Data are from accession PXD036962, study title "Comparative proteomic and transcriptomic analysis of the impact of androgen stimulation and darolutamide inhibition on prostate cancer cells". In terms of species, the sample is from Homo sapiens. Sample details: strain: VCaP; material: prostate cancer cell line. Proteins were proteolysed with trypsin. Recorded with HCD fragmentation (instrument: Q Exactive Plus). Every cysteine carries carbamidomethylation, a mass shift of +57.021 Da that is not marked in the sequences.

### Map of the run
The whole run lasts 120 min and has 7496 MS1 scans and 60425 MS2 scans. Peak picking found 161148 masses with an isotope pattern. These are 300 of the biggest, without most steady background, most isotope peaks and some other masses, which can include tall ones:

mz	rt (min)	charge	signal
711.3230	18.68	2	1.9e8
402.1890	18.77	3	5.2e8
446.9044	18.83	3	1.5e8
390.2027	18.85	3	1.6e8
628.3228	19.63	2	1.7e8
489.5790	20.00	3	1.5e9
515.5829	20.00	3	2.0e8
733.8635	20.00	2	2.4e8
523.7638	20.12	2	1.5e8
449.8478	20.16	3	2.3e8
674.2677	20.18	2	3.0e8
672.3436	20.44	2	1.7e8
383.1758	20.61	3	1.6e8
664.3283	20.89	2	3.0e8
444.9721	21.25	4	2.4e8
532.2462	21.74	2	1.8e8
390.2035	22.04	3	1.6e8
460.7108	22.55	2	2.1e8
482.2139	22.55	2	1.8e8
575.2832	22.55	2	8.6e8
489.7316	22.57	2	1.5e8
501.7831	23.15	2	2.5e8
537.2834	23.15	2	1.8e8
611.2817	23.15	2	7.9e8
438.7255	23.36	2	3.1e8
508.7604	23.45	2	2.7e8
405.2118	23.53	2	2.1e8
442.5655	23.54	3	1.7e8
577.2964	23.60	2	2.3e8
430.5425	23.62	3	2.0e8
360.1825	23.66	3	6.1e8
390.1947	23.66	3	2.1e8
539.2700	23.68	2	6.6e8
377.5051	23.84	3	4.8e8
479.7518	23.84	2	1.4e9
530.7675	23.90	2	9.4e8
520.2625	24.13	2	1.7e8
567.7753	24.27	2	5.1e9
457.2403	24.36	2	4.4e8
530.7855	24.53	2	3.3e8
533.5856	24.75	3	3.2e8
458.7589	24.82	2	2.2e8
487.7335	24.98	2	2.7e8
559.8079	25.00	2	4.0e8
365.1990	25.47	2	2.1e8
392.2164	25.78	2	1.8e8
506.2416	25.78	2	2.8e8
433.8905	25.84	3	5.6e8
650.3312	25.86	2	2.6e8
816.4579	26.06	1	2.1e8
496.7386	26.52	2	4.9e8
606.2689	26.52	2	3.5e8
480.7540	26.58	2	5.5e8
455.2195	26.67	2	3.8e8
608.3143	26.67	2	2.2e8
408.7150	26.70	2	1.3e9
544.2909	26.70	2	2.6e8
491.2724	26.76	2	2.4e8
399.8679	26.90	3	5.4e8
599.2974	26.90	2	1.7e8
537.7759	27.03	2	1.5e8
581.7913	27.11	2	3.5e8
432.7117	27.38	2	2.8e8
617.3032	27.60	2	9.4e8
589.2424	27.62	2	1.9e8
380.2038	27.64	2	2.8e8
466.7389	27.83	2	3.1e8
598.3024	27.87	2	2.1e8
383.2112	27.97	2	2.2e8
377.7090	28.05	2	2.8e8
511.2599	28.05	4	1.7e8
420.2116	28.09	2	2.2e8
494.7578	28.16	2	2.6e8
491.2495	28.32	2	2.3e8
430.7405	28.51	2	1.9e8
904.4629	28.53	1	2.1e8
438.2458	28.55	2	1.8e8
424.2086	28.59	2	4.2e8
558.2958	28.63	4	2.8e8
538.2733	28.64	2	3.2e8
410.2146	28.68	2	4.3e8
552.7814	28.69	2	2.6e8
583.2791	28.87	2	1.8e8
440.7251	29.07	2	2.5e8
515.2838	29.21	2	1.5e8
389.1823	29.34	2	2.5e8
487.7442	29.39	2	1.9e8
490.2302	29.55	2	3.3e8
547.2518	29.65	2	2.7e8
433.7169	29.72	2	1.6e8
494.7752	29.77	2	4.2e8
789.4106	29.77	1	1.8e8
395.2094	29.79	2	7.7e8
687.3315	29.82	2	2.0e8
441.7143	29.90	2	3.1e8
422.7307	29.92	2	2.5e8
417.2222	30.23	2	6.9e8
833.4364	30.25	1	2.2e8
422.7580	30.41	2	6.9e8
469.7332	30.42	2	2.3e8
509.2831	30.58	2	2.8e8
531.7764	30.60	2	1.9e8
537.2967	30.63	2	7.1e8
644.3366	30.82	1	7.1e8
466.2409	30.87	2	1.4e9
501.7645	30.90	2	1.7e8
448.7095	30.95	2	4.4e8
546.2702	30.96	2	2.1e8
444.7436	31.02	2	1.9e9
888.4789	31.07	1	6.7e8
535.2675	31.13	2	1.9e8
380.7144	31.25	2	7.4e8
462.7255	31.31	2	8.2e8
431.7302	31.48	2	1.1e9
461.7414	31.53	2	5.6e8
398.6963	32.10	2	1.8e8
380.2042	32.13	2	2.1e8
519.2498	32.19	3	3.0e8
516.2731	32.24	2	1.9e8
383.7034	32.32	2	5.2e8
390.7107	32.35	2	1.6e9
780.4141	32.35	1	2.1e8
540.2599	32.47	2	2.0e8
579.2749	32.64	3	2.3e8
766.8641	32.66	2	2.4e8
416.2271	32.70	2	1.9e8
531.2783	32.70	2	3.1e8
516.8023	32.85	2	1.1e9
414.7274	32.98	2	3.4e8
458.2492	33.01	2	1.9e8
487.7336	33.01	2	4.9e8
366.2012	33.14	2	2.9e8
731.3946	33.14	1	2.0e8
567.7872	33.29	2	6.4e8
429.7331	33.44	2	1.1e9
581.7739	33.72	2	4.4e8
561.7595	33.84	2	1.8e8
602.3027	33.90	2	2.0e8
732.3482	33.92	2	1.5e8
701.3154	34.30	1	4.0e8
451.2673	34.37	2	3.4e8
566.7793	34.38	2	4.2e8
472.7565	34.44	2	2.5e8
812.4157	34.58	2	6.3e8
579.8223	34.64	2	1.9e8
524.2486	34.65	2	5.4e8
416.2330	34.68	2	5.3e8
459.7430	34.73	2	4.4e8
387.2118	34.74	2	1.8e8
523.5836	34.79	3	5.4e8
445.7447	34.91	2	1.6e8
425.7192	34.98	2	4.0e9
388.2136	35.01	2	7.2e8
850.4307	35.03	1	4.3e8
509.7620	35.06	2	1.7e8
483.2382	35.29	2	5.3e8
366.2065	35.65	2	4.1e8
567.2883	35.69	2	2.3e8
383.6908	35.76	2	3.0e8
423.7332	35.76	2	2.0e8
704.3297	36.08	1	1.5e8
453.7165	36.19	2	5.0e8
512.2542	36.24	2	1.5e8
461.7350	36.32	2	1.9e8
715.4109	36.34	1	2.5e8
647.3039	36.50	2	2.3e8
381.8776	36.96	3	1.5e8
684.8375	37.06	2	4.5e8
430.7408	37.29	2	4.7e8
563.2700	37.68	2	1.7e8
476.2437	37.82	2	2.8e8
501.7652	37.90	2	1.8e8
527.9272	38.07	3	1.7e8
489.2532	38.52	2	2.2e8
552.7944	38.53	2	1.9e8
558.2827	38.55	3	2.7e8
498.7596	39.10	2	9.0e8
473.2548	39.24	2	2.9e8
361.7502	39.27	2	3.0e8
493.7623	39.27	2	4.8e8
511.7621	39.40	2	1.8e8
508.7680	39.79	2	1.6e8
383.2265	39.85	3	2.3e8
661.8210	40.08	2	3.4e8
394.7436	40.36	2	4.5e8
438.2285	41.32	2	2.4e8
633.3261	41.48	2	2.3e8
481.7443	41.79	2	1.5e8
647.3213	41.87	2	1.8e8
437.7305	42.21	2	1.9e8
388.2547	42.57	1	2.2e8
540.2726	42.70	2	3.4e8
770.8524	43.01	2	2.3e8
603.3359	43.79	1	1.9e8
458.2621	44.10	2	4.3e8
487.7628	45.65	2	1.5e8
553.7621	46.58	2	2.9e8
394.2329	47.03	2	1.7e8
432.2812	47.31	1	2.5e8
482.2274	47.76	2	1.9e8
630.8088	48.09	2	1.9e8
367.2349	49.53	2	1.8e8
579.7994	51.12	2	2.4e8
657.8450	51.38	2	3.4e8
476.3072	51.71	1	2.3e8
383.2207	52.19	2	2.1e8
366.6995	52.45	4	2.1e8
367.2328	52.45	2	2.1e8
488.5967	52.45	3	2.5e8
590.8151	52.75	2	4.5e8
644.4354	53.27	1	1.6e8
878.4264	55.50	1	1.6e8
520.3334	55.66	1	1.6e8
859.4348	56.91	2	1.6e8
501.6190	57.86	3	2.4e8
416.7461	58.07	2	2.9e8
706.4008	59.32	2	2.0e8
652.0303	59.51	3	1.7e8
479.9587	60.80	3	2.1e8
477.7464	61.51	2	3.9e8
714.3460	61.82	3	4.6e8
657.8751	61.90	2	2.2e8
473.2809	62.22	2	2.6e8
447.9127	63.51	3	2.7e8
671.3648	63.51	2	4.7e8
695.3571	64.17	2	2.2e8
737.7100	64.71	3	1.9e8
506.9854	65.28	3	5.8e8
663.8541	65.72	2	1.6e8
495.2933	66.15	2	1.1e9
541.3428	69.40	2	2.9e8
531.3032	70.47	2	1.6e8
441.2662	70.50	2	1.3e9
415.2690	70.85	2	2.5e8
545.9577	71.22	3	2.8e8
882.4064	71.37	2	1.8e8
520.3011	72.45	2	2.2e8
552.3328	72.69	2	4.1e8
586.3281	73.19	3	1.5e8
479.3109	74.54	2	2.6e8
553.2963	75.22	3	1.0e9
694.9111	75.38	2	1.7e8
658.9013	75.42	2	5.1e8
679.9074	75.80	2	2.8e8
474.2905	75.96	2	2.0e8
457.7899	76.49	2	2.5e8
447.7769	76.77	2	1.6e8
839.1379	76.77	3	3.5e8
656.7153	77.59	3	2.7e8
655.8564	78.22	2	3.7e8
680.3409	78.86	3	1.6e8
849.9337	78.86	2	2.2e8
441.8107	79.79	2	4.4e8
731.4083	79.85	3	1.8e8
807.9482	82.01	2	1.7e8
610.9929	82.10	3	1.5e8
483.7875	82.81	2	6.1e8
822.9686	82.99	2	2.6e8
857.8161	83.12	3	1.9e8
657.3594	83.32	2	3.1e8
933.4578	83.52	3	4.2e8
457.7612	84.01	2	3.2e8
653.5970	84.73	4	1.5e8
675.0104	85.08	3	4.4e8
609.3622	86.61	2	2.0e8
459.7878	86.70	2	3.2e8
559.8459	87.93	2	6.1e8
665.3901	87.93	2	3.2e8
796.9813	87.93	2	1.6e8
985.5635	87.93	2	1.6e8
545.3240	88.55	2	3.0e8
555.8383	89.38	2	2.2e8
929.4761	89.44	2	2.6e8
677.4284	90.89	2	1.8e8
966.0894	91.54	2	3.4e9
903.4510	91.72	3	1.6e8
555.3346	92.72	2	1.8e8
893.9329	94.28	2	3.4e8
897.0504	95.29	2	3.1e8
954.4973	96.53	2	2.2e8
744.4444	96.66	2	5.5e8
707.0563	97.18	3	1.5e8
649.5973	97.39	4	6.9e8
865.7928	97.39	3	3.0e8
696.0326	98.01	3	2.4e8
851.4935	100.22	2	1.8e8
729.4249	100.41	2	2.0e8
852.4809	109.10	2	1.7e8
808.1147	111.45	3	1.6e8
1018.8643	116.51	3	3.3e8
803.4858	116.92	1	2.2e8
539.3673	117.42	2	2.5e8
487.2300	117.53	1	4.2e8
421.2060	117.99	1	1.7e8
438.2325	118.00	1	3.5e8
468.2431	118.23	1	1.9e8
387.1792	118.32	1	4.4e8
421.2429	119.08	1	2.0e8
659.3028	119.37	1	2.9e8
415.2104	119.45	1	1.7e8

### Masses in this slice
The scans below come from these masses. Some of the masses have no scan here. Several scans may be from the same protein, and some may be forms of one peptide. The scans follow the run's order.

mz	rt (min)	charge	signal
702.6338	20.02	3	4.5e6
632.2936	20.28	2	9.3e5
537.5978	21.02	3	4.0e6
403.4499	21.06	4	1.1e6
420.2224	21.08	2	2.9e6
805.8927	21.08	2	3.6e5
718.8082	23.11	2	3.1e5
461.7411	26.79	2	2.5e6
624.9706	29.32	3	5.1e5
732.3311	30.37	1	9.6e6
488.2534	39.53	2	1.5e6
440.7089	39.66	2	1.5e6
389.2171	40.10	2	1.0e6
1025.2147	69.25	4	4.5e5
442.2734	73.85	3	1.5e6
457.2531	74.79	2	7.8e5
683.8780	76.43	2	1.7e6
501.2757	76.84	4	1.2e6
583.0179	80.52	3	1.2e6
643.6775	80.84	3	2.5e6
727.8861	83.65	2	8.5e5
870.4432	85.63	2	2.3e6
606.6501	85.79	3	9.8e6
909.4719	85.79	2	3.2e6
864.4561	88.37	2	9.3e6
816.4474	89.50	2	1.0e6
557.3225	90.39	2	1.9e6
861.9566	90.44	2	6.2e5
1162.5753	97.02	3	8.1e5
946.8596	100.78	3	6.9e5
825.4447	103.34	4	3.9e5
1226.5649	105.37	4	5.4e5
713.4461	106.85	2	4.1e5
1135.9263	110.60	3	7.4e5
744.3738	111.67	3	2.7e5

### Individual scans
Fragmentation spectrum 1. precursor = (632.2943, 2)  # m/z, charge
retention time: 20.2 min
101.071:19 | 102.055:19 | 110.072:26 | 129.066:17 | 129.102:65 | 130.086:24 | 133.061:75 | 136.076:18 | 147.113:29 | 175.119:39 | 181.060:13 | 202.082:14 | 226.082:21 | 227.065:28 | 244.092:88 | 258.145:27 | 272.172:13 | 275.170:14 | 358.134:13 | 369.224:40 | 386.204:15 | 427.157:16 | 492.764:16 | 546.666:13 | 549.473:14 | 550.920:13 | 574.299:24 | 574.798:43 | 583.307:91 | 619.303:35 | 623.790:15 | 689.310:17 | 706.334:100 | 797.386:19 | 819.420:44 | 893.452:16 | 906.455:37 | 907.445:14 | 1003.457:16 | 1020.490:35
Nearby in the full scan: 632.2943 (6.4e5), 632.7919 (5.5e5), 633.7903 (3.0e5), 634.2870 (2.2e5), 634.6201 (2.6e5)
Likeliest peptide: DQNSLSSEQQK (0.99)
Labelled peaks:
101.07  immonium Q
102.06  immonium E
129.10  y1-H2O
130.09  y1-NH3
147.11  y1
202.08  int. NS
226.08  b2-H2O
227.07  b2-NH3
244.09  b2
258.15  y2-NH3
275.17  y2
358.13  b3
386.20  y3-NH3
427.16  b4-H2O
619.30  y5
689.31  y6-NH3
706.33  y6
819.42  y7
906.46  y8
1003.46  y9-NH3
1020.49  y9

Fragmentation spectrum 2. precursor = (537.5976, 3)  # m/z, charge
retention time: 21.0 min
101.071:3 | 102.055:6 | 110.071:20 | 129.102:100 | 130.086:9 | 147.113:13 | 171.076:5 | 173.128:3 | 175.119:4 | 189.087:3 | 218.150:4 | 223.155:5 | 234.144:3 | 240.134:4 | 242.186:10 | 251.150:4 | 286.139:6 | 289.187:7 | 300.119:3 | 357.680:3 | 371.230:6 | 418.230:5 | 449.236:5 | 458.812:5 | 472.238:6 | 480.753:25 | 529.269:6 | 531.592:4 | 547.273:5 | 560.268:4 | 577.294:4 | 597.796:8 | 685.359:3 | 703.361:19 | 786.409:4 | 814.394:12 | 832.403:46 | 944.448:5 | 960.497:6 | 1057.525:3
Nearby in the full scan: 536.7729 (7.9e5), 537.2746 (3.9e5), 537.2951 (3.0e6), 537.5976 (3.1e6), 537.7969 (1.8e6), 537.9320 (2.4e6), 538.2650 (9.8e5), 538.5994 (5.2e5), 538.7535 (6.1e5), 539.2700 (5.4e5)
Likeliest peptide: ESTVHIETHQNTSK (0.99)
Labelled peaks:
101.07  immonium Q
102.06  a1
110.07  immonium H
129.10  y1-H2O
130.09  y1-NH3
147.11  y1
189.09  a2
234.14  y2
300.12  b3-H2O
357.68  y6++
449.24  y4
529.27  y9++
531.59  precursor-H2O+++
560.27  y5-NH3
577.29  y5
597.80  y10++
944.45  y8
1057.53  y9

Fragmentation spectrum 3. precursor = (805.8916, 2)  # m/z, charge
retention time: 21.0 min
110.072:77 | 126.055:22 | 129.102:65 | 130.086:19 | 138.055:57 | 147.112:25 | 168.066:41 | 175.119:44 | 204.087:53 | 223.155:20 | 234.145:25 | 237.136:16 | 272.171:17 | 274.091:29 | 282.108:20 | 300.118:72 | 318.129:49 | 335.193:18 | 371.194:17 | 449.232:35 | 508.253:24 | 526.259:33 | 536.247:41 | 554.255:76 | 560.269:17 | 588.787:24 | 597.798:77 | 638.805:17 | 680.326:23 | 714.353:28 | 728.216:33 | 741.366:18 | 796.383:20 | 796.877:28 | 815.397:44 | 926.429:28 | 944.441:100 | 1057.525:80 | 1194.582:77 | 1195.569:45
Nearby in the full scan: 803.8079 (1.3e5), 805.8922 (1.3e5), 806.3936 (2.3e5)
The same neutral mass as scan 2, in a different charge state and at about the same time. The peaks in common include that scan's y1, y2, y4, y8, y9 and y10++.
Likeliest peptide: ESTVHIETHQNTSK (0.99)
Labelled peaks:
110.07  immonium H
129.10  y1-H2O
130.09  y1-NH3
147.11  y1
234.15  y2
237.14  int. VH
300.12  b3-H2O
318.13  b3
335.19  y3
449.23  y4
526.26  a5
536.25  b5-H2O
554.26  b5
560.27  y5-NH3
588.79  y10-H2O++
597.80  y10++
638.81  b11++
680.33  b12-H2O++
714.35  y6
741.37  y13++
796.38  b7
796.88  precursor-H2O++
815.40  y7
926.43  y8-H2O
944.44  y8
1057.53  y9
1194.58  y10

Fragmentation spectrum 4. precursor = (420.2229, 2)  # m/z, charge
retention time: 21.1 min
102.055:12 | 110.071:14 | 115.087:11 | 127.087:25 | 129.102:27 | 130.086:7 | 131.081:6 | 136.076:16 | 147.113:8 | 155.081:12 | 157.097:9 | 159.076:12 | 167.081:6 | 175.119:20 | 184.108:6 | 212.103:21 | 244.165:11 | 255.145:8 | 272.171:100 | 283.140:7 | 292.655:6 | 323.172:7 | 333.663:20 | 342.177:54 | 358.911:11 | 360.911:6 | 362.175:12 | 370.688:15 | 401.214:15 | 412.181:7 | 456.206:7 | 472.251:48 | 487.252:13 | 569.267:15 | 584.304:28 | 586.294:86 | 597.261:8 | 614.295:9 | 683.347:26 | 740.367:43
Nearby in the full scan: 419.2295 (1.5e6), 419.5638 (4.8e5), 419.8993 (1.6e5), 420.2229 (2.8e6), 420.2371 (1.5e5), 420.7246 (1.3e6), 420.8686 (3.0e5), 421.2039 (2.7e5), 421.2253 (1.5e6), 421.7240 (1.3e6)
Likeliest peptide: VGPNAEPR (0.99)
Labelled peaks:
102.06  immonium E
127.09  int. GP-CO
129.10  a2
155.08  int. GP
157.10  b2
175.12  y1
184.11  int. PN-CO
212.10  int. PN
255.15  y2-NH3
272.17  y2
283.14  int. PNA
333.66  y6-NH3++
342.18  y6++
362.18  y7-NH3++
370.69  y7++
401.21  y3
412.18  int. PNAE
472.25  y4
569.27  y5-NH3
586.29  y5
683.35  y6
740.37  y7

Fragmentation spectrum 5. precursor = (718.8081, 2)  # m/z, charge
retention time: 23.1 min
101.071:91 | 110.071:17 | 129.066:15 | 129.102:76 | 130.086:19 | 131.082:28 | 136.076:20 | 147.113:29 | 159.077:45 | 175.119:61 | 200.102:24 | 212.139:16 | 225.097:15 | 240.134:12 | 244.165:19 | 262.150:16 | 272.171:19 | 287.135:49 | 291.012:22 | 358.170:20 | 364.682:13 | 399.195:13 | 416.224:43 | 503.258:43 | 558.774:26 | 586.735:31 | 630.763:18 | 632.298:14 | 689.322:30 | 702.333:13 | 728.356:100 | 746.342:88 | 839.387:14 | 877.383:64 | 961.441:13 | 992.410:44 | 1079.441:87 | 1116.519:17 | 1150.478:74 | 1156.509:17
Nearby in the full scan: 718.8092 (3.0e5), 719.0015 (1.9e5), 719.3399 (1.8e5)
Likeliest peptide: SAQASDMGGESPGSR (0.99)
Labelled peaks:
101.07  immonium Q
131.08  a2
159.08  b2
175.12  y1
200.10  int. AQ
262.15  y2
287.14  b3
358.17  b4
399.20  y4-NH3
416.22  y4
503.26  y5
630.76  y13-H2O++
632.30  y6
689.32  y7
746.34  y8
877.38  y9
992.41  y10
1079.44  y11
1150.48  y12

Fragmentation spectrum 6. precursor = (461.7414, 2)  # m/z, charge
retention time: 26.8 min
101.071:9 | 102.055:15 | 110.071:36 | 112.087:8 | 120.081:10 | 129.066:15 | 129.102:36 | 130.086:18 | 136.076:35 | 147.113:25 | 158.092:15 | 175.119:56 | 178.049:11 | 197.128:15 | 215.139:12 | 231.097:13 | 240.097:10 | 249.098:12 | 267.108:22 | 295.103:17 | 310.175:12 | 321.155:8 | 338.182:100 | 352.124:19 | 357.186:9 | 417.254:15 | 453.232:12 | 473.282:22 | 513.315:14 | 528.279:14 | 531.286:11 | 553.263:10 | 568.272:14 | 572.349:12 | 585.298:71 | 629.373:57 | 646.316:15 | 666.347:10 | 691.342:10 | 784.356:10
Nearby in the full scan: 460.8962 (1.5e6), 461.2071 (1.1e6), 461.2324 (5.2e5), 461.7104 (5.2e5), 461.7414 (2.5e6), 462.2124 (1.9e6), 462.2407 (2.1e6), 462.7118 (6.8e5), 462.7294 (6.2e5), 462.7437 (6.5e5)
Likeliest peptide: RAELDYR (0.90)
Labelled peaks:
102.06  immonium E
112.09  immonium R-NH3
136.08  immonium Y
158.09  y1-NH3
175.12  y1
321.16  y2-NH3
338.18  y2
357.19  b3
453.23  precursor-NH3++
568.27  b5-NH3
585.30  b5

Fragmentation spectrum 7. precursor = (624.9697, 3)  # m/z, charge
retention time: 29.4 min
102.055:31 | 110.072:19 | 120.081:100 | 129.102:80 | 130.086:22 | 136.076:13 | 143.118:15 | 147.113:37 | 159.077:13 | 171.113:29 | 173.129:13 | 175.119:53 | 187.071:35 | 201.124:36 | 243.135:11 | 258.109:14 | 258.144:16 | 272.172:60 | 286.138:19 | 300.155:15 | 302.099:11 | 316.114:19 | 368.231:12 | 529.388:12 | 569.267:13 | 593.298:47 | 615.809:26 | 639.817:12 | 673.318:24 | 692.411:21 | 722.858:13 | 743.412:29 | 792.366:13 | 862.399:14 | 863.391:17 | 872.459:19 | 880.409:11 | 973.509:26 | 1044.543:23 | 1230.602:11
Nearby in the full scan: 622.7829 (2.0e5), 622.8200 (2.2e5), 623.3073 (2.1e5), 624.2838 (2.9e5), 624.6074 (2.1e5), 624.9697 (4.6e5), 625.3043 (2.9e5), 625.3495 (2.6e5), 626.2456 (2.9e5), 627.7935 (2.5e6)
Likeliest peptide: LGEEVN[Deamidated]GEATESQQKPR (0.99)
Labelled peaks:
102.06  immonium E
143.12  a2
171.11  b2
175.12  y1
258.11  int. GEA
272.17  y2
300.16  b3
302.10  int. N[Deamidated]GE
316.11  int. GEE
615.81  y11++
673.32  y12++
722.86  y13++
743.41  y6
792.37  b15-H2O++
872.46  y7
880.41  y16++
973.51  y8
1044.54  y9
1230.60  y11

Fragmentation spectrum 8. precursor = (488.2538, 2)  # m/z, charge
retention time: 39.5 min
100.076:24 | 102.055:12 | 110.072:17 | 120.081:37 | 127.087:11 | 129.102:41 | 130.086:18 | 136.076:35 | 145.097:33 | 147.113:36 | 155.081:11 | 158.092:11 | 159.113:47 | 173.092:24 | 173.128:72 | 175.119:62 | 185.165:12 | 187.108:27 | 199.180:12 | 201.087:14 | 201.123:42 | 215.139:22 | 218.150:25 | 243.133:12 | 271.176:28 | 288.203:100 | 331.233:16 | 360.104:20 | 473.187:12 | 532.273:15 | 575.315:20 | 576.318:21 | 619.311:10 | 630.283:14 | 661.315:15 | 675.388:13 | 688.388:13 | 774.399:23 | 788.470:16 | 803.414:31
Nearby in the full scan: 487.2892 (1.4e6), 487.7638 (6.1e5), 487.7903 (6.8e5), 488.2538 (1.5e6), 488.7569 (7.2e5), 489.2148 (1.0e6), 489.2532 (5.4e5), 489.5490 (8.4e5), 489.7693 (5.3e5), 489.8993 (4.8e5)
Likeliest peptide: ATDEDILAK (0.99)
Labelled peaks:
102.06  immonium E
129.10  y1-H2O
130.09  y1-NH3
145.10  a2
147.11  y1
155.08  b2-H2O
173.09  b2
201.12  y2-NH3
218.15  y2
331.23  y3
360.10  int. DED
473.19  int. DEDI
688.39  y6
803.41  y7

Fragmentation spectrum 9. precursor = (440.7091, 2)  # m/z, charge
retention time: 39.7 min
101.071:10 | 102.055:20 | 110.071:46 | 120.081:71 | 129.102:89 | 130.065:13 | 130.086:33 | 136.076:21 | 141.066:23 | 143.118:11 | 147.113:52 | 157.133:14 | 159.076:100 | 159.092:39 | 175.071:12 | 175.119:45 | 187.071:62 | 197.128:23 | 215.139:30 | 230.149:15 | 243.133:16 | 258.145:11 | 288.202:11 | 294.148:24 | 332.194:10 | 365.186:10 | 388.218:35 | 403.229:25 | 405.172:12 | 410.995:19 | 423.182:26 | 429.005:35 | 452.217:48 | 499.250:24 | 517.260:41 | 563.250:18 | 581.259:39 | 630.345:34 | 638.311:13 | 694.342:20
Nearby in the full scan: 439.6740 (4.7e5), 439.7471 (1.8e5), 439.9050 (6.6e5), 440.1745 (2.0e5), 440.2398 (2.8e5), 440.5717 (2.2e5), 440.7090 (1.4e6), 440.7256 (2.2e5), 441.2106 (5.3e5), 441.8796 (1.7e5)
Likeliest peptide: DALESAM[Oxidation]K (0.99)
Labelled peaks:
102.06  immonium E
129.10  y1-H2O
130.09  y1-NH3
147.11  y1
159.08  a2
187.07  b2
230.15  y2-CH4SO
294.15  y2
365.19  y3
388.22  y4-CH4SO
452.22  y4
517.26  y5-CH4SO
563.25  y5-H2O
581.26  y5
630.35  y6-CH4SO
694.34  y6

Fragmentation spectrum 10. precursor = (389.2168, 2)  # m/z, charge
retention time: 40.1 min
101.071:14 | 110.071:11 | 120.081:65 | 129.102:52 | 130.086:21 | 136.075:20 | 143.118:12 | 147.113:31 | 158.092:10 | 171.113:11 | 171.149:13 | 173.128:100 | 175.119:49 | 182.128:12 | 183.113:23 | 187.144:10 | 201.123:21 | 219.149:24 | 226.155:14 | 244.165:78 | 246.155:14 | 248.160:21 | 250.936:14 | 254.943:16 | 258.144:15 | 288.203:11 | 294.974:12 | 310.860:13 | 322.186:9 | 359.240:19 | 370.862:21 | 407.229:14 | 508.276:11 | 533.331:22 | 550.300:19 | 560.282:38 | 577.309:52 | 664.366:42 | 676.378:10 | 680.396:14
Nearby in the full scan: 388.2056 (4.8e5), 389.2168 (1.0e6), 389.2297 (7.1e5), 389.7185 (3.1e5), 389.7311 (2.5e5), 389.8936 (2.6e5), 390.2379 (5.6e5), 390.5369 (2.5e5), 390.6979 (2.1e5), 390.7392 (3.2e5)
Likeliest peptide: TAM[Oxidation]AVLR (0.75)
Labelled peaks:
158.09  y1-NH3
175.12  y1
288.20  y2
676.38  y6

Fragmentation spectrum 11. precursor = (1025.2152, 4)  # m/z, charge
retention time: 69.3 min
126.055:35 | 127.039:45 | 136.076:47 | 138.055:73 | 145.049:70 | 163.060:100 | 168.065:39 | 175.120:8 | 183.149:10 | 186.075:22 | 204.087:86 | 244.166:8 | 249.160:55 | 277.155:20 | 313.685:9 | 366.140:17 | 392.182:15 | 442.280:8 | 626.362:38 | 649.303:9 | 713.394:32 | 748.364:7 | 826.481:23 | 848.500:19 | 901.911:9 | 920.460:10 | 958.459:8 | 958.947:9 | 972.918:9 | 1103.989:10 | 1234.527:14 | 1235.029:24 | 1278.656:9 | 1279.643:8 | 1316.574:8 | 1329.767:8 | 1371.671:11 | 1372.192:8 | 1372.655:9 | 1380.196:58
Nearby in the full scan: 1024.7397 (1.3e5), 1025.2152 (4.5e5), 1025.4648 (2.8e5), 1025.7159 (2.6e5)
Likeliest peptide: SN[Glycan:HexNAc2Hex7]HTIWFGHFTTSTILSPSPGIR selected as M+1 (0.90)
Labelled peaks:
138.06  HexNAc fragment
168.07  HexNAc-2H2O
175.12  y1
186.08  HexNAc-H2O
204.09  HexNAc
313.69  y6++
366.14  HexHexNAc
442.28  y4
626.36  y6
713.39  y7
826.48  y8
920.46  Y1+++
1278.66  Y0++
1380.20  Y1++

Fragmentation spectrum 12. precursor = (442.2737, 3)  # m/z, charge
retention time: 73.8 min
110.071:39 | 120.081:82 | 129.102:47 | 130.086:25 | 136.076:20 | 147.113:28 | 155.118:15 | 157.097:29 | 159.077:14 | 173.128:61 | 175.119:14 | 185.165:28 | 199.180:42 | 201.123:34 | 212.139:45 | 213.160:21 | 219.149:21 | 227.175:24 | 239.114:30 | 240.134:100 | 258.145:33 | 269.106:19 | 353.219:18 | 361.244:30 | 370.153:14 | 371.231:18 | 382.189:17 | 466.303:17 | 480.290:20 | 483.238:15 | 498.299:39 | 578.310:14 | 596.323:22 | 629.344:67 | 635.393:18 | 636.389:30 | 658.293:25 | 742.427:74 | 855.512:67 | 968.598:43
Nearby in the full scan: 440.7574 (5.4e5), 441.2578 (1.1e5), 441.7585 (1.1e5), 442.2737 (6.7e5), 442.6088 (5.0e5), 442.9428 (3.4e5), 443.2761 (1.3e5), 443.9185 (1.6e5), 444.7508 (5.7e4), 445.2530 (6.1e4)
Likeliest peptide: VGTVLLIMHTLK (0.99)
Labelled peaks:
110.07  immonium H
129.10  a2
130.09  y1-NH3
147.11  y1
157.10  b2
159.08  int. GT
173.13  int. TV-CO
185.17  int. VL-CO
199.18  int. LL-CO
201.12  int. TV
213.16  int. VL
227.18  int. LL
239.11  int. HT
240.13  b3-H2O
258.15  b3
269.11  int. MH
361.24  y3
370.15  int. MHT
371.23  int. GTVL
382.19  int. IMH
480.29  y4-H2O
483.24  int. IMHT
498.30  y4
629.34  y5
742.43  y6
855.51  y7
968.60  y8

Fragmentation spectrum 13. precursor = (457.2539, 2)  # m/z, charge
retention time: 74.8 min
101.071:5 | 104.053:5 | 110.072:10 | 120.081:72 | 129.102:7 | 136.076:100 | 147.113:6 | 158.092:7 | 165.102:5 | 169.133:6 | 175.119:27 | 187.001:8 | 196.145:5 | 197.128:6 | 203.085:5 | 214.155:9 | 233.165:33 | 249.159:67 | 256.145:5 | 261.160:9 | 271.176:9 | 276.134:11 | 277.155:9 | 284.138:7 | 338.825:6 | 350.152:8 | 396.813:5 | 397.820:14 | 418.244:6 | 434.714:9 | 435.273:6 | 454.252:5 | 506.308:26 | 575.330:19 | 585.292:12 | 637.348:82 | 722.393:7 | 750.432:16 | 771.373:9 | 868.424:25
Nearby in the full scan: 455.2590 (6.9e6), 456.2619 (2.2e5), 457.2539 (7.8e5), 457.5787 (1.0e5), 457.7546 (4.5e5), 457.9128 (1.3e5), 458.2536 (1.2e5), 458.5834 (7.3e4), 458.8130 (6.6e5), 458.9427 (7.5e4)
Likeliest peptide: YLMAFLR (0.99)
Labelled peaks:
104.05  immonium M
120.08  immonium F
136.08  immonium Y
158.09  y1-NH3
175.12  y1
203.09  int. MA
233.17  int. FL-CO
249.16  a2
261.16  int. FL
271.18  y2-NH3
277.16  b2
350.15  int. MAF
418.24  y3-NH3
435.27  y3
506.31  y4
637.35  y5
750.43  y6

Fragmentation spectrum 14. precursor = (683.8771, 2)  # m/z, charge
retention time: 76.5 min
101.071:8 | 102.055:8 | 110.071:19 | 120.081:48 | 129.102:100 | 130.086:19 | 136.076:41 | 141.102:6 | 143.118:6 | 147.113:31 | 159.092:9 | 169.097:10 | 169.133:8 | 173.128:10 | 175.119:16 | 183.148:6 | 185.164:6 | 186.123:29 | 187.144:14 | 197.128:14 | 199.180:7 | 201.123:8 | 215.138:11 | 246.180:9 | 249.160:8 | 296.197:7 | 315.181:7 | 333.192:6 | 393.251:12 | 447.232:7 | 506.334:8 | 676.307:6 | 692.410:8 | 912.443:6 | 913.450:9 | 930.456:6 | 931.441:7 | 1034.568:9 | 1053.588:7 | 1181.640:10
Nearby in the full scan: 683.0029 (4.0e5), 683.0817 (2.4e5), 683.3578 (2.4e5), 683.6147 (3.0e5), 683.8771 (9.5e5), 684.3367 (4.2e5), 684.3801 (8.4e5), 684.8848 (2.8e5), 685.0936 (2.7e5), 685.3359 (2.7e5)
Likeliest peptide: GKFDVQWIFVK (0.99)
Labelled peaks:
101.07  immonium Q
120.08  immonium F
129.10  y1-H2O
130.09  y1-NH3
147.11  y1
159.09  immonium W
169.10  b2-NH3
186.12  b2
246.18  y2
315.18  b3-H2O
333.19  b3
393.25  y3
506.33  y4
692.41  y5
1034.57  y8
1181.64  y9

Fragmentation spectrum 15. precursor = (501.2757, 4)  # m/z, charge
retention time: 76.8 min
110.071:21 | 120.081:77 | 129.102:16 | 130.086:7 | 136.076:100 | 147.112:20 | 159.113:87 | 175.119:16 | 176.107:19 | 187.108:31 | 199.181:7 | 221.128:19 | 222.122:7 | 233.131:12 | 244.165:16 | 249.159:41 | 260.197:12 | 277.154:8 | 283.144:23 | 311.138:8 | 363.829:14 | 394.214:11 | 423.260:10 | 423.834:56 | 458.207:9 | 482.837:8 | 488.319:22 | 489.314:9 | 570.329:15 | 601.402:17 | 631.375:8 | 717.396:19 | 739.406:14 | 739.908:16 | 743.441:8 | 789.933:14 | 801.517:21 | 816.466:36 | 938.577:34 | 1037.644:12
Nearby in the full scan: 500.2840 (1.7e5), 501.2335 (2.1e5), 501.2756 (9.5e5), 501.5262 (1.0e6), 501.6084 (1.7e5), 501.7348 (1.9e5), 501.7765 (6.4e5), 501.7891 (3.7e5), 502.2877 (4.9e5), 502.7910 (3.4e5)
Likeliest peptide: LYFTSESHVHSLLSILR (0.99)
Labelled peaks:
110.07  immonium H
120.08  immonium F
136.08  immonium Y
175.12  y1
249.16  a2
277.15  b2
283.14  int. YF-CO
311.14  int. YF
488.32  y4
601.40  y5
631.38  y11++
739.41  y13++
739.91  y13++ isotope
789.93  y14++
801.52  y7
938.58  y8
1037.64  y9

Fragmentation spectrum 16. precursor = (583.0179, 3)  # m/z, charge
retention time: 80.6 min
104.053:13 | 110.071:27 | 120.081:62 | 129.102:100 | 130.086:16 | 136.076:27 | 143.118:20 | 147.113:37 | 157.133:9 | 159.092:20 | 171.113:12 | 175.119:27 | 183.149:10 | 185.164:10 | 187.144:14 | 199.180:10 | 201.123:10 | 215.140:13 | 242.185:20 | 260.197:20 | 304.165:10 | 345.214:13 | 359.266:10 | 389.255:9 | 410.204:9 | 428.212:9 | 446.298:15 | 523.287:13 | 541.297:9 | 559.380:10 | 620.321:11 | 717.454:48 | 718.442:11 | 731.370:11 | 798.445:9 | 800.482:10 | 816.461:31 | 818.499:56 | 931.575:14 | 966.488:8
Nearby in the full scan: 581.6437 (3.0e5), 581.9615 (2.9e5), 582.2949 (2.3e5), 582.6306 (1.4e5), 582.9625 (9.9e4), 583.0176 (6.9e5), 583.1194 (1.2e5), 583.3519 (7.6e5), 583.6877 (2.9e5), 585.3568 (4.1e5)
Likeliest peptide: LKFPSGSVLTGTLSVLK (0.99)
Labelled peaks:
120.08  immonium F
129.10  y1-H2O
130.09  y1-NH3
147.11  y1
201.12  int. LS
215.14  y4-NH3++
242.19  b2
260.20  y2
359.27  y3
389.26  b3
428.21  int. PSGSV
446.30  y4
541.30  int. PSGSVL
559.38  y5
717.45  y7
798.45  b8-H2O
800.48  y8-H2O
816.46  b8
818.50  y8
931.58  y9

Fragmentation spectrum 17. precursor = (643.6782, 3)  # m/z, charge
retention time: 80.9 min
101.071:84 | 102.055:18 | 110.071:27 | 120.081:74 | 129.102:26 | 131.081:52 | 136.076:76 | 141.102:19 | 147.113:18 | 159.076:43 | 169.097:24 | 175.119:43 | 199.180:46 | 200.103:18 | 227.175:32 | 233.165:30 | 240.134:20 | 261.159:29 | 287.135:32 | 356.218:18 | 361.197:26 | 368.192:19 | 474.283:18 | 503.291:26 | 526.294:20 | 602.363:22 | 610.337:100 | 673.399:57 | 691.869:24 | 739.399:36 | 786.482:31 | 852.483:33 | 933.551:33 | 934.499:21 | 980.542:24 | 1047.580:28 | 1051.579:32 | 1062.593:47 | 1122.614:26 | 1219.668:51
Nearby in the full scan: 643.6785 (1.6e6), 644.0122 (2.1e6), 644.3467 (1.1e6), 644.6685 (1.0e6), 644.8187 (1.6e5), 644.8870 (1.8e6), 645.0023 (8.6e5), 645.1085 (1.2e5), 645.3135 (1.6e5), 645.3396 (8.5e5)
Likeliest peptide: SAQFLYPAAQLQHLWR (0.99)
Labelled peaks:
101.07  immonium Q
110.07  immonium H
120.08  immonium F
131.08  a2
136.08  immonium Y
141.10  int. PA-CO
159.08  b2
169.10  int. PA
175.12  y1
200.10  int. AQ
233.17  int. FL-CO
240.13  int. PAA
261.16  int. FL
287.14  b3
361.20  y2
368.19  int. PAAQ
474.28  y3
526.29  y8++
610.34  y10++
691.87  y11++
739.40  y5
852.48  y6
980.54  y7
1051.58  y8
1122.61  y9
1219.67  y10

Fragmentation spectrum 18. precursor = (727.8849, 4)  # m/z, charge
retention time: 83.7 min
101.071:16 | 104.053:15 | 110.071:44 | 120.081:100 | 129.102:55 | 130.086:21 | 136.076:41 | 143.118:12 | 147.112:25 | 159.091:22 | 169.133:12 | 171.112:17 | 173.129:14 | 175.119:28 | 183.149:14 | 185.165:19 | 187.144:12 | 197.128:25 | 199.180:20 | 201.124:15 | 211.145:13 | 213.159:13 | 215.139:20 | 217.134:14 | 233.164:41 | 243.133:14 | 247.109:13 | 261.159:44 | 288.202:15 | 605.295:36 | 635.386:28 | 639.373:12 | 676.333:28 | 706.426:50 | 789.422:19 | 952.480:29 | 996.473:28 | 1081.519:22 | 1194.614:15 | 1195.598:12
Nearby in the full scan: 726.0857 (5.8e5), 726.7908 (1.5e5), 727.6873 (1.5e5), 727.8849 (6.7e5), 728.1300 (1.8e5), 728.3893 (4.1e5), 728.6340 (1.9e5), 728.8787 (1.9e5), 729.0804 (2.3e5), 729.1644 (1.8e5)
Likeliest peptide: SVHHIFSVQENNHLSFDPLASFILR selected as M+1 (0.60)
Labelled peaks:
101.07  immonium Q
110.07  immonium H
120.08  immonium F
175.12  y1
288.20  y2
635.39  y5
706.43  y6
996.47  b17++

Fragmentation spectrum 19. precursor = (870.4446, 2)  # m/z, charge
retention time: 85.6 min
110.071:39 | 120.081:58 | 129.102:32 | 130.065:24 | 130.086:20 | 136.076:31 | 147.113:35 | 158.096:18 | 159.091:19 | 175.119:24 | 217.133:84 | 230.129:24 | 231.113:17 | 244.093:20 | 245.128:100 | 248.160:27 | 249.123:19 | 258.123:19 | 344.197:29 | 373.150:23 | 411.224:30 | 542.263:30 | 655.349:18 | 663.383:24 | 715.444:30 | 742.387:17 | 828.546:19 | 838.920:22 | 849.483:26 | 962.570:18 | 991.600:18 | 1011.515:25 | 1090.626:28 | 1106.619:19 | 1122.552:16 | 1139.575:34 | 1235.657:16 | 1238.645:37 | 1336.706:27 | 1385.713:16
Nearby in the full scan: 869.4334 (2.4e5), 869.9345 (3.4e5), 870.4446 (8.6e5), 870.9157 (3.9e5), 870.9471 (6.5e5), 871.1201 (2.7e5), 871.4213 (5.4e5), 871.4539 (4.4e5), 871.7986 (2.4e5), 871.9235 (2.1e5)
Likeliest peptide: WAPFVQENLLMYTK (0.99)
Labelled peaks:
120.08  immonium F
129.10  y1-H2O
130.09  y1-NH3
136.08  immonium Y
147.11  y1
159.09  immonium W
230.13  a2
248.16  y2
258.12  b2
344.20  int. PFV
411.22  y3
542.26  y4
655.35  y5
1011.52  y8
1122.55  y9-NH3
1139.58  y9
1238.65  y10
1385.71  y11

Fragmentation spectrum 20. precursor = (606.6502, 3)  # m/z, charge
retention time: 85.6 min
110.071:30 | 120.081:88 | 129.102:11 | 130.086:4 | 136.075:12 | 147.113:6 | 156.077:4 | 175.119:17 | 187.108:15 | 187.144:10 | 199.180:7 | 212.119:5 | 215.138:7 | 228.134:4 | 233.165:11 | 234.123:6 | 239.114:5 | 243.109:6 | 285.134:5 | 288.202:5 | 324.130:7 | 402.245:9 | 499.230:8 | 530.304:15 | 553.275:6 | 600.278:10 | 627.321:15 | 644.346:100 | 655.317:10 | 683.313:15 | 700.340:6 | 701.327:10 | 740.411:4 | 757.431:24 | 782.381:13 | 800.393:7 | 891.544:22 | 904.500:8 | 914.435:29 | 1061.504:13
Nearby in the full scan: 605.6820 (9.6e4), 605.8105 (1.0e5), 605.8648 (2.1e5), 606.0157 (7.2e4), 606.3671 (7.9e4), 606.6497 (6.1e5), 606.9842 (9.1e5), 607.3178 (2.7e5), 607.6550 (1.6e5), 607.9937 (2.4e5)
Likeliest peptide: DVFHTTVNFINQNLR (0.99)
Labelled peaks:
110.07  immonium H
120.08  immonium F
175.12  y1
187.11  a2
228.13  int. IN
239.11  int. HT
243.11  int. NQ
285.13  int. FH
288.20  y2
402.25  y3
499.23  b4
530.30  y4
600.28  b5
627.32  y5-NH3
644.35  y5
683.31  b6-H2O
700.34  b12-NH3++
701.33  b6
740.41  y6-NH3
757.43  y6
782.38  b7-H2O
800.39  b7
904.50  y7
914.44  b8
1061.50  b9

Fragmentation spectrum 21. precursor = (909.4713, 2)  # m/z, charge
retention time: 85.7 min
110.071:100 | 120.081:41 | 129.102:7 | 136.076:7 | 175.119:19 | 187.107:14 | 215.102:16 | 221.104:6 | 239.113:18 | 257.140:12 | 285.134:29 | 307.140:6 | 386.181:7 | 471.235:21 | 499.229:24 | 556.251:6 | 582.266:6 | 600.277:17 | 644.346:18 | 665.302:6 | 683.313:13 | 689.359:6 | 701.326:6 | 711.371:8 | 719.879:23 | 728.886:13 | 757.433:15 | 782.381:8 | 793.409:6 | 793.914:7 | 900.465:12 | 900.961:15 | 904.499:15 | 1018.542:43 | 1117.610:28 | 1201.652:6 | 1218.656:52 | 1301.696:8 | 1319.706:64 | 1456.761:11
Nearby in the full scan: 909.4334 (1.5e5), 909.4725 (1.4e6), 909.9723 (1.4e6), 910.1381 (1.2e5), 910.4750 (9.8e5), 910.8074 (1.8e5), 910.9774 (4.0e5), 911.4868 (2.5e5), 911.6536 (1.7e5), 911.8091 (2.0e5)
The same neutral mass as scan 20, in a different charge state and at about the same time. The peaks in common include that scan's b4, b5, b6, y1, y5, y6 and y7.
Likeliest peptide: DVFHTTVNFINQNLR (0.99)
Labelled peaks:
110.07  immonium H
120.08  immonium F
175.12  y1
187.11  a2
215.10  b2
221.10  int. HT-H2O
239.11  int. HT
257.14  int. FH-CO
285.13  int. FH
386.18  int. FHT
471.24  a4
499.23  b4
582.27  b5-H2O
600.28  b5
644.35  y5
683.31  b6-H2O
701.33  b6
719.88  y12-H2O++
728.89  y12++
757.43  y6
782.38  b7-H2O
793.41  y13-H2O++
793.91  y13-NH3++
900.47  precursor-H2O++
900.96  precursor-NH3++
904.50  y7
1018.54  y8
1117.61  y9
1218.66  y10
1301.70  y11-H2O
1319.71  y11
1456.76  y12

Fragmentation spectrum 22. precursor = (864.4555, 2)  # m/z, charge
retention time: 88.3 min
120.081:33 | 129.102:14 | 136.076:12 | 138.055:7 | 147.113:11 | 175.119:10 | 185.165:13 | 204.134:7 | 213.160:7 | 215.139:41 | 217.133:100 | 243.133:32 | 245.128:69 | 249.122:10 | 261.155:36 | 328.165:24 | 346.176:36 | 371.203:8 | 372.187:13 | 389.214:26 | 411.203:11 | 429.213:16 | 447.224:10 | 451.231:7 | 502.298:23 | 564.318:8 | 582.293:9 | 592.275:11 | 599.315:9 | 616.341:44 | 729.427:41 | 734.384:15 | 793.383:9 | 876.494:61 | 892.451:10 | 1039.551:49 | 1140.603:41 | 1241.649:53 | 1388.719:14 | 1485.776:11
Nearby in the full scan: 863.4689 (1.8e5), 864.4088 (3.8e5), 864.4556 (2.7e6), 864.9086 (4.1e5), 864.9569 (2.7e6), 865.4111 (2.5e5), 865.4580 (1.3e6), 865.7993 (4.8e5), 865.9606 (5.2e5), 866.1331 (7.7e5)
Likeliest peptide: IEPFTTYFLNLQGGK (0.99)
Labelled peaks:
120.08  immonium F
129.10  y1-H2O
136.08  immonium Y
147.11  y1
204.13  y2
215.14  a2
217.13  int. PF-CO
243.13  b2
245.13  int. PF
249.12  int. FT
261.16  y3
328.17  int. PFT-H2O
346.18  int. PFT
371.20  y4-H2O
372.19  y4-NH3
389.21  y4
447.22  int. PFTT
502.30  y5
599.32  y6-NH3
616.34  y6
729.43  y7
734.38  y13-H2O++
876.49  y8
1039.55  y9
1140.60  y10
1241.65  y11
1388.72  y12
1485.78  y13

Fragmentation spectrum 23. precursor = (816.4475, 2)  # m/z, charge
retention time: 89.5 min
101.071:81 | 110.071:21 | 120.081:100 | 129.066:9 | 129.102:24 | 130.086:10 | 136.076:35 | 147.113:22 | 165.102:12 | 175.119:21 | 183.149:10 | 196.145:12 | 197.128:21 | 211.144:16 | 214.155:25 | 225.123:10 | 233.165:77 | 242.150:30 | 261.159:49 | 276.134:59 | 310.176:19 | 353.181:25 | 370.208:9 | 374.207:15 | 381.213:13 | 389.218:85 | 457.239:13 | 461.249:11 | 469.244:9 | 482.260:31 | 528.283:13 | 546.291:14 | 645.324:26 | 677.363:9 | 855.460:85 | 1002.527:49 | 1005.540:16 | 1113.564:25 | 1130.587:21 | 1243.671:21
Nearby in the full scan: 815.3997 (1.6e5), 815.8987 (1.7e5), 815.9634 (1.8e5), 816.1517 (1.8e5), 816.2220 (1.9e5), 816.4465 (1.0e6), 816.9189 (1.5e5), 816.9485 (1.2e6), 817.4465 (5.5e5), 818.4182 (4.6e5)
Likeliest peptide: IFQIQFPLYTAYK (0.99)
Labelled peaks:
101.07  immonium Q
120.08  immonium F
129.10  y1-H2O
130.09  y1-NH3
136.08  immonium Y
147.11  y1
183.15  int. PL-CO
211.14  int. PL
214.16  int. QI-CO
233.17  a2
242.15  int. QI
261.16  b2
276.13  int. FQ
310.18  y2
370.21  int. QIQ
374.21  int. PLY
381.21  y3
389.22  b3
482.26  y4
546.29  int. PLYTA
645.32  y5
677.36  y11-H2O++
855.46  y7
1002.53  y8
1113.56  y9-NH3
1130.59  y9
1243.67  y10

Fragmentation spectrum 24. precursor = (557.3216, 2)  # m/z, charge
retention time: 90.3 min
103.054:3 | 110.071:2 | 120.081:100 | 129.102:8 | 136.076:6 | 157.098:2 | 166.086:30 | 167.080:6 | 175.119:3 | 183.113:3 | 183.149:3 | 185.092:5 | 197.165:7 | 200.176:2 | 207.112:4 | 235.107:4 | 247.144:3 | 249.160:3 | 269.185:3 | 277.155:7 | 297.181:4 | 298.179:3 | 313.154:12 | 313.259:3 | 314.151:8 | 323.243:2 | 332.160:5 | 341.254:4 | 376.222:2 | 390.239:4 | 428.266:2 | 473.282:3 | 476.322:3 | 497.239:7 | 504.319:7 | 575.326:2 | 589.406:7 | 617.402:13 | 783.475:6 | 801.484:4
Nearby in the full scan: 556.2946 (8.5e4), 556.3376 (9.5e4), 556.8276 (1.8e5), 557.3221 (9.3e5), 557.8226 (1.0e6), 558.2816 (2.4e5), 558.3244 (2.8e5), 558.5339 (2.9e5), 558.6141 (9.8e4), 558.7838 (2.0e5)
Likeliest peptide: KVLYLPSFF (0.99)
Labelled peaks:
120.08  immonium F
136.08  immonium Y
157.10  int. PS-CO
166.09  y1
167.08  int. PS-H2O
185.09  int. PS
200.18  a2
207.11  int. SF-CO
235.11  int. SF
249.16  int. LY-CO
277.16  int. LY
313.15  y2
313.26  a3
314.15  int. PSF-H2O
323.24  b3-H2O
332.16  int. PSF
341.25  b3
376.22  int. VLY
390.24  int. LYL
476.32  a4
497.24  y4
504.32  b4
589.41  a5
617.40  b5
783.48  b7-H2O
801.48  b7

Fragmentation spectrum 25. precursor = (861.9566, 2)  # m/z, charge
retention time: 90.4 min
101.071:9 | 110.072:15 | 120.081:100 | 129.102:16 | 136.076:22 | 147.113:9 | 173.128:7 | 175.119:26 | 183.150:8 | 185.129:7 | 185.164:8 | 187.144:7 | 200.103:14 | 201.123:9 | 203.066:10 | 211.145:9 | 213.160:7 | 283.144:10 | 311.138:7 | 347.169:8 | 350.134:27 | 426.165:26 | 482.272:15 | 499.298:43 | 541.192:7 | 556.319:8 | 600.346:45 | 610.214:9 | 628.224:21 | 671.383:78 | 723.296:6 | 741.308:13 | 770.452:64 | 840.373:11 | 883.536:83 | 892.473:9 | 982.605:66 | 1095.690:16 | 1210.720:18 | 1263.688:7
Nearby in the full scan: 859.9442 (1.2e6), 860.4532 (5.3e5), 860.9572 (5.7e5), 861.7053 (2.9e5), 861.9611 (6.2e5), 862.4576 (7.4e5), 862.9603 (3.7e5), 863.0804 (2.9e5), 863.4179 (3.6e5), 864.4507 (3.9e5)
Likeliest peptide: SDFYDIVLVATPLNR (0.99)
Labelled peaks:
120.08  immonium F
136.08  immonium Y
175.12  y1
183.15  int. PL-CO
185.16  int. IV-CO
203.07  b2
211.15  int. PL
213.16  int. IV
283.14  int. FY-CO
311.14  int. FY
350.13  b3
426.17  int. DFY
482.27  y4-NH3
499.30  y4
541.19  int. DFYD
600.35  y5
610.21  b5-H2O
628.22  b5
671.38  y6
723.30  b6-H2O
741.31  b6
770.45  y7
840.37  b7
883.54  y8
982.61  y9
1095.69  y10
1210.72  y11

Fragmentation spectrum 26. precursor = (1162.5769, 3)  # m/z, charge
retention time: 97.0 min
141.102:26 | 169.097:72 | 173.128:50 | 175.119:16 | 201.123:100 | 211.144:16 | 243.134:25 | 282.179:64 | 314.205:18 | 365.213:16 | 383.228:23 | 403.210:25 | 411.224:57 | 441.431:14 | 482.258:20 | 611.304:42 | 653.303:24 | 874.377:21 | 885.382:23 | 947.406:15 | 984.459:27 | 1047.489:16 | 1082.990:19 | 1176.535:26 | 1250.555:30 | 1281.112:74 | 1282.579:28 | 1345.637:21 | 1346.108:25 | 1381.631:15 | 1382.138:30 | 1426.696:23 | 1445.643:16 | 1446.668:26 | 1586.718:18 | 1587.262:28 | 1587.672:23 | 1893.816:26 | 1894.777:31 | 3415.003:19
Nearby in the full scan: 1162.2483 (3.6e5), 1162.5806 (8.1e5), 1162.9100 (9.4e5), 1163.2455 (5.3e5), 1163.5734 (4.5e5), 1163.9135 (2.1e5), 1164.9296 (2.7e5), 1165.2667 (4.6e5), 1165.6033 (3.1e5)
Likeliest peptide: SLLPALEAEPLWATVFGSQSHHEVTMSYPMR selected as M+1 (0.90)
Labelled peaks:
141.10  int. PA-CO
169.10  int. PA
173.13  a2
175.12  y1
201.12  b2
211.14  int. LP
243.13  int. LE
282.18  int. LPA
314.21  b3
403.21  y3
411.22  int. PALE
482.26  int. PALEA
611.30  int. PALEAE
653.30  y5
885.38  y7
947.41  y16++
984.46  y8
1047.49  y18++
1082.99  y19++
1250.56  y10
1281.11  y22++
1345.64  y23++
1445.64  y25++
1893.82  y16

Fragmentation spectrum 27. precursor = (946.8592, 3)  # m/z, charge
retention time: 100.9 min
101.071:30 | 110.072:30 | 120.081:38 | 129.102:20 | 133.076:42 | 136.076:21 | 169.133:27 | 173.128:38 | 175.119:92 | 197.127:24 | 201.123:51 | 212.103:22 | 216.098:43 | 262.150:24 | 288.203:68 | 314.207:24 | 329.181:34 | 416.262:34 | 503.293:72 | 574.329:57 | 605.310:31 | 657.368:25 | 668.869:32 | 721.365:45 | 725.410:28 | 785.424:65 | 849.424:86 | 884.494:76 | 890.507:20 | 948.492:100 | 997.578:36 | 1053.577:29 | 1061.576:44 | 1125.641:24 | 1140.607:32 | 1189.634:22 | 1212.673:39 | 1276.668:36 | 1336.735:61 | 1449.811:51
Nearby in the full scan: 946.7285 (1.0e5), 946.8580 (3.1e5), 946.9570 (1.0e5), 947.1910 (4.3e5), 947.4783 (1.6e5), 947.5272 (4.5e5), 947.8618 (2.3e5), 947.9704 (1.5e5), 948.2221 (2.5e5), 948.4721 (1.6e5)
Likeliest peptide: SILTQPHLYSPVLISQLVQM[Oxidation]ASQLR (0.99)
Labelled peaks:
101.07  immonium Q
110.07  immonium H
136.08  immonium Y
169.13  int. PV-CO
173.13  a2
175.12  y1
197.13  int. PV
201.12  b2
216.10  int. SQ
288.20  y2
314.21  b3
329.18  int. ISQ
416.26  y3
503.29  y4
574.33  y5
657.37  y6-CH4SO
668.87  b12++
721.37  y6
725.41  b13++
785.42  y7-CH4SO
849.42  y7
884.49  y16-H2O++
890.51  b8
948.49  y8
997.58  y9-CH4SO
1053.58  b9
1061.58  y9
1125.64  y10-CH4SO
1140.61  b10
1189.63  y10
1212.67  y11-CH4SO
1276.67  y11
1336.74  b12
1449.81  b13

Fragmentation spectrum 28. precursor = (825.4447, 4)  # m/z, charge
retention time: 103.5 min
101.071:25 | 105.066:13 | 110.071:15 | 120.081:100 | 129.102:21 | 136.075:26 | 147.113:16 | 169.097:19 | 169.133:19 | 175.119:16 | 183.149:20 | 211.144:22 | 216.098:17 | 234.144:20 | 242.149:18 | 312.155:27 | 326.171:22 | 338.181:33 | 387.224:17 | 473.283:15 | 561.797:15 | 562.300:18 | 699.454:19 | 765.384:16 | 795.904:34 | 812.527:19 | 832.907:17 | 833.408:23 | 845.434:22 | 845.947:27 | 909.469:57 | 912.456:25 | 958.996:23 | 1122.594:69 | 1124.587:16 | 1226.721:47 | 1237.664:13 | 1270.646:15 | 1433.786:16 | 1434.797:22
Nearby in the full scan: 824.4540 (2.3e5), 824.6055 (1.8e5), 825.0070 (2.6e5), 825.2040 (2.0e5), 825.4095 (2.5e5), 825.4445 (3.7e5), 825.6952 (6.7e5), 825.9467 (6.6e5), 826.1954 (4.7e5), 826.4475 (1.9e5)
Likeliest peptide: AVLTHSIQSAMHSIGGVQVLFPLFAQLDYR (0.90)
Labelled peaks:
101.07  immonium Q
110.07  immonium H
120.08  immonium F
136.08  immonium Y
175.12  y1
183.15  int. PL-CO
211.14  int. PL
216.10  int. QS
242.15  int. IQ
338.18  y2
561.80  y9++
562.30  y9++ isotope
765.38  y6
795.90  b16++
845.43  b17++
909.47  b18++
912.46  y7
959.00  b19++
1122.59  y9

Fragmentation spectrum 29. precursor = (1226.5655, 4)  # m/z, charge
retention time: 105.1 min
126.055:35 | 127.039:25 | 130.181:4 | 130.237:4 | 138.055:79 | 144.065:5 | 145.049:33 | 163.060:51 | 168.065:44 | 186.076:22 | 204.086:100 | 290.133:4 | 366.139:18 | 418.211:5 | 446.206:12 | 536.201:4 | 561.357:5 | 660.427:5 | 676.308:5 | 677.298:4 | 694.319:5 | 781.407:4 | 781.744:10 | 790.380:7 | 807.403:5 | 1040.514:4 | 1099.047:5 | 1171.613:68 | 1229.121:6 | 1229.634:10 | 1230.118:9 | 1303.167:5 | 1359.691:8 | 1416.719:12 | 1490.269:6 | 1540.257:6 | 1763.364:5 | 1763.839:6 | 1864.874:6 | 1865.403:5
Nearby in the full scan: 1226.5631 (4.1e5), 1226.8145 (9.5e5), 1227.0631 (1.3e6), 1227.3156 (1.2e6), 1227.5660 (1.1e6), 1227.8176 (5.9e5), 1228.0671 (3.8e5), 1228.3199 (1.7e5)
Likeliest peptide: unassigned

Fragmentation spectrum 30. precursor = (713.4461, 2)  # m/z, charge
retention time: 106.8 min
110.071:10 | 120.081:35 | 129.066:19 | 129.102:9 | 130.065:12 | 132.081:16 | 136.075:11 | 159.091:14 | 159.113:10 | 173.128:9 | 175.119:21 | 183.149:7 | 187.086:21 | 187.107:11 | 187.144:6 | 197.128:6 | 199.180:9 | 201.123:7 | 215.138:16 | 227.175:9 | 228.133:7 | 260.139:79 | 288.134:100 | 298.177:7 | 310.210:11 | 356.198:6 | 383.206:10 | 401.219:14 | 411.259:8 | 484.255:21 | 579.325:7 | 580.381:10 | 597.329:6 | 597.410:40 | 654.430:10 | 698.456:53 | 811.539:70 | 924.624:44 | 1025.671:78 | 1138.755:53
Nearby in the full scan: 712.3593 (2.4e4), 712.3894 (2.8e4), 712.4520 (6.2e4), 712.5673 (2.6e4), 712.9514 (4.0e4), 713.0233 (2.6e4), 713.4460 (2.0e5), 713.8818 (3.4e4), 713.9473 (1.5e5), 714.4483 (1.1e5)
Likeliest peptide: TWLTLLTPVLIR (0.99)
Labelled peaks:
159.09  immonium W
175.12  y1
187.14  int. LT-CO
197.13  int. PV
199.18  int. LL-CO
215.14  int. LT
227.18  int. LL
260.14  a2
288.13  b2
298.18  int. TPV
310.21  int. PVL
383.21  b3-H2O
401.22  b3
411.26  int. LTPV
484.26  b4-H2O
580.38  y5-NH3
597.41  y5
698.46  y6
811.54  y7
924.62  y8
1025.67  y9
1138.76  y10

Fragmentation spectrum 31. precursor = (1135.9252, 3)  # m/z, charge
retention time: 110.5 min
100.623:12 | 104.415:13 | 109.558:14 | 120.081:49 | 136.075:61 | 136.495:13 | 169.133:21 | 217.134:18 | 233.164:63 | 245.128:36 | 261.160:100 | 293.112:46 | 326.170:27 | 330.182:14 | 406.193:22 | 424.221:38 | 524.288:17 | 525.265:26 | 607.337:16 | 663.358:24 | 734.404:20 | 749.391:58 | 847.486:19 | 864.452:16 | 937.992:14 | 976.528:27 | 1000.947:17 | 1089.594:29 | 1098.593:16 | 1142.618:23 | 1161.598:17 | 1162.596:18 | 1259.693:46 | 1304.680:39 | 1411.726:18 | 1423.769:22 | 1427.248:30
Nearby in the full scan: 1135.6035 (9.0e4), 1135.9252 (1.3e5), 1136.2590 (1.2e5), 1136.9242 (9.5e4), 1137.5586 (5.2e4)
Likeliest peptide: FLYEPFPVESSLLGVLSDHLN[Deamidated]AEIAGGTITSK (0.55); alternatively FLYEPFPVESSLLGVLSDHLNAEIAGGTITSK selected as M+1 (0.25)
The 1 Da shift has two readings: isotope or deamidation.
Labelled peaks under the best match:
120.08  immonium F
136.08  immonium Y
217.13  int. PF-CO
233.16  a2
245.13  int. PF
261.16  b2
293.11  int. YE
326.17  int. PVE
424.22  b3
524.29  y11++
663.36  y7
734.40  y8
847.49  y9
864.45  y17++
976.53  y10
1142.62  y23++
1162.60  y12
1427.25  y28++

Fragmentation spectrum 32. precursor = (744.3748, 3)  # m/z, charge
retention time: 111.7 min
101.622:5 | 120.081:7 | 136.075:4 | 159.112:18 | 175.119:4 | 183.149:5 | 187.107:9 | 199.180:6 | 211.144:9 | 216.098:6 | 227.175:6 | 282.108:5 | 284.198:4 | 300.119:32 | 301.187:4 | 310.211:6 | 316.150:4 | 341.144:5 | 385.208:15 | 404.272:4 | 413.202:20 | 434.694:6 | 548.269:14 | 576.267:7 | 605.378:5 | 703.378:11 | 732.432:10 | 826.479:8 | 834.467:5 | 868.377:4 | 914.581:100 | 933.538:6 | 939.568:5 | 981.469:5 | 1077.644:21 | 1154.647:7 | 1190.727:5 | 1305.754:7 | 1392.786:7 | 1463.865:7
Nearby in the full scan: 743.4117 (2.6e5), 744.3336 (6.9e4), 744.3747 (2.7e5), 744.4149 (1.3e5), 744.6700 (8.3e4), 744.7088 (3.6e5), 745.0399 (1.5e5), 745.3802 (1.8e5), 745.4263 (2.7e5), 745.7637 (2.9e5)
Likeliest peptide: no confident match

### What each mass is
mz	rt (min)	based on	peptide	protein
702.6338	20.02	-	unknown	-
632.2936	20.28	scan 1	DQNSLSSEQQK	LPCAT3
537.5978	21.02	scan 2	ESTVHIETHQNTSK	NEMF
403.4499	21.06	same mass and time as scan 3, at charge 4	ESTVHIETHQNTSK	NEMF
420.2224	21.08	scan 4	VGPNAEPR	RELCH
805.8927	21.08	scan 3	ESTVHIETHQNTSK	NEMF
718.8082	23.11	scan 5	SAQASDMGGESPGSR	LRBA
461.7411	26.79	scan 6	RAELDYR	TBCE
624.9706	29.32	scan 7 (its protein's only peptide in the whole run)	LGEEVN[Deamidated]GEATESQQKPR	EXD2 (rests on one peptide)
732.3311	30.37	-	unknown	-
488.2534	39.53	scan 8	ATDEDILAK	LRBA
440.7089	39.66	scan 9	DALESAM[Oxidation]K	SEC16A
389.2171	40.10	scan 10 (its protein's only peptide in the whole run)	TAM[Oxidation]AVLR (uncertain)	HMOX2, if the peptide is right (rests on one peptide)
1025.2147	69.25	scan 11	SN[Glycan:HexNAc2Hex7]HTIWFGHFTTSTILSPSPGIR selected as M+1	TMEM62
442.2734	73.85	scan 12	VGTVLLIMHTLK	LRBA
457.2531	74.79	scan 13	YLMAFLR	OCRL (or a close relative)
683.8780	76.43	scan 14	GKFDVQWIFVK	YTHDF1
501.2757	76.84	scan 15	LYFTSESHVHSLLSILR	PPIP5K2
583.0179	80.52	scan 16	LKFPSGSVLTGTLSVLK	TBCE
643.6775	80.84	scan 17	SAQFLYPAAQLQHLWR	MAN2C1
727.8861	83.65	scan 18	SVHHIFSVQENNHLSFDPLASFILR selected as M+1 (uncertain)	TMEM62, if the peptide is right
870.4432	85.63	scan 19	WAPFVQENLLMYTK	SMPD4
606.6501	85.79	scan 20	DVFHTTVNFINQNLR	BID
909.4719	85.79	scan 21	DVFHTTVNFINQNLR	BID
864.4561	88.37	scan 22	IEPFTTYFLNLQGGK	LRBA
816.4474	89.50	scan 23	IFQIQFPLYTAYK	USP34
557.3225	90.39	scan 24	KVLYLPSFF	MTCH1
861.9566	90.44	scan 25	SDFYDIVLVATPLNR	PCYOX1
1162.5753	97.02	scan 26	SLLPALEAEPLWATVFGSQSHHEVTMSYPMR selected as M+1	SGSH
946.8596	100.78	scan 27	SILTQPHLYSPVLISQLVQM[Oxidation]ASQLR	SEC16A
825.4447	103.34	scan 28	AVLTHSIQSAMHSIGGVQVLFPLFAQLDYR	LRBA
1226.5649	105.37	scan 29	unknown	-
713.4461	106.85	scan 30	TWLTLLTPVLIR	TMEM62
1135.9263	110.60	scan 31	FLYEPFPVESSLLGVLSDHLN[Deamidated]AEIAGGTITSK (uncertain)	ASCC3, if the peptide is right
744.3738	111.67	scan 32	unknown	-

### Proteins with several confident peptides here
- Scans 5, 8, 12, 22 and 28: 5 peptides of Lipopolysaccharide-responsive and beige-like anchor protein (LRBA, P50851). These scans cover residues 457-486, 611-622, 1757-1771, 2027-2035 and 2318-2332 of its 2863 residues.
- Scans 6 and 16: 2 peptides of Tubulin-specific chaperone E (TBCE, Q15813). These scans cover residues 191-207 and 380-386 of its 527 residues.
- Scans 9 and 27: 2 peptides of Protein transport protein Sec16A (SEC16A, O15027). These scans cover residues 1632-1639 and 1832-1856 of its 2357 residues.
- Scans 11 and 30: 2 peptides of Transmembrane protein 62 (TMEM62, Q0P6H9). These scans cover residues 222-244 and 609-620 of its 643 residues. Scan 18 may belong here too.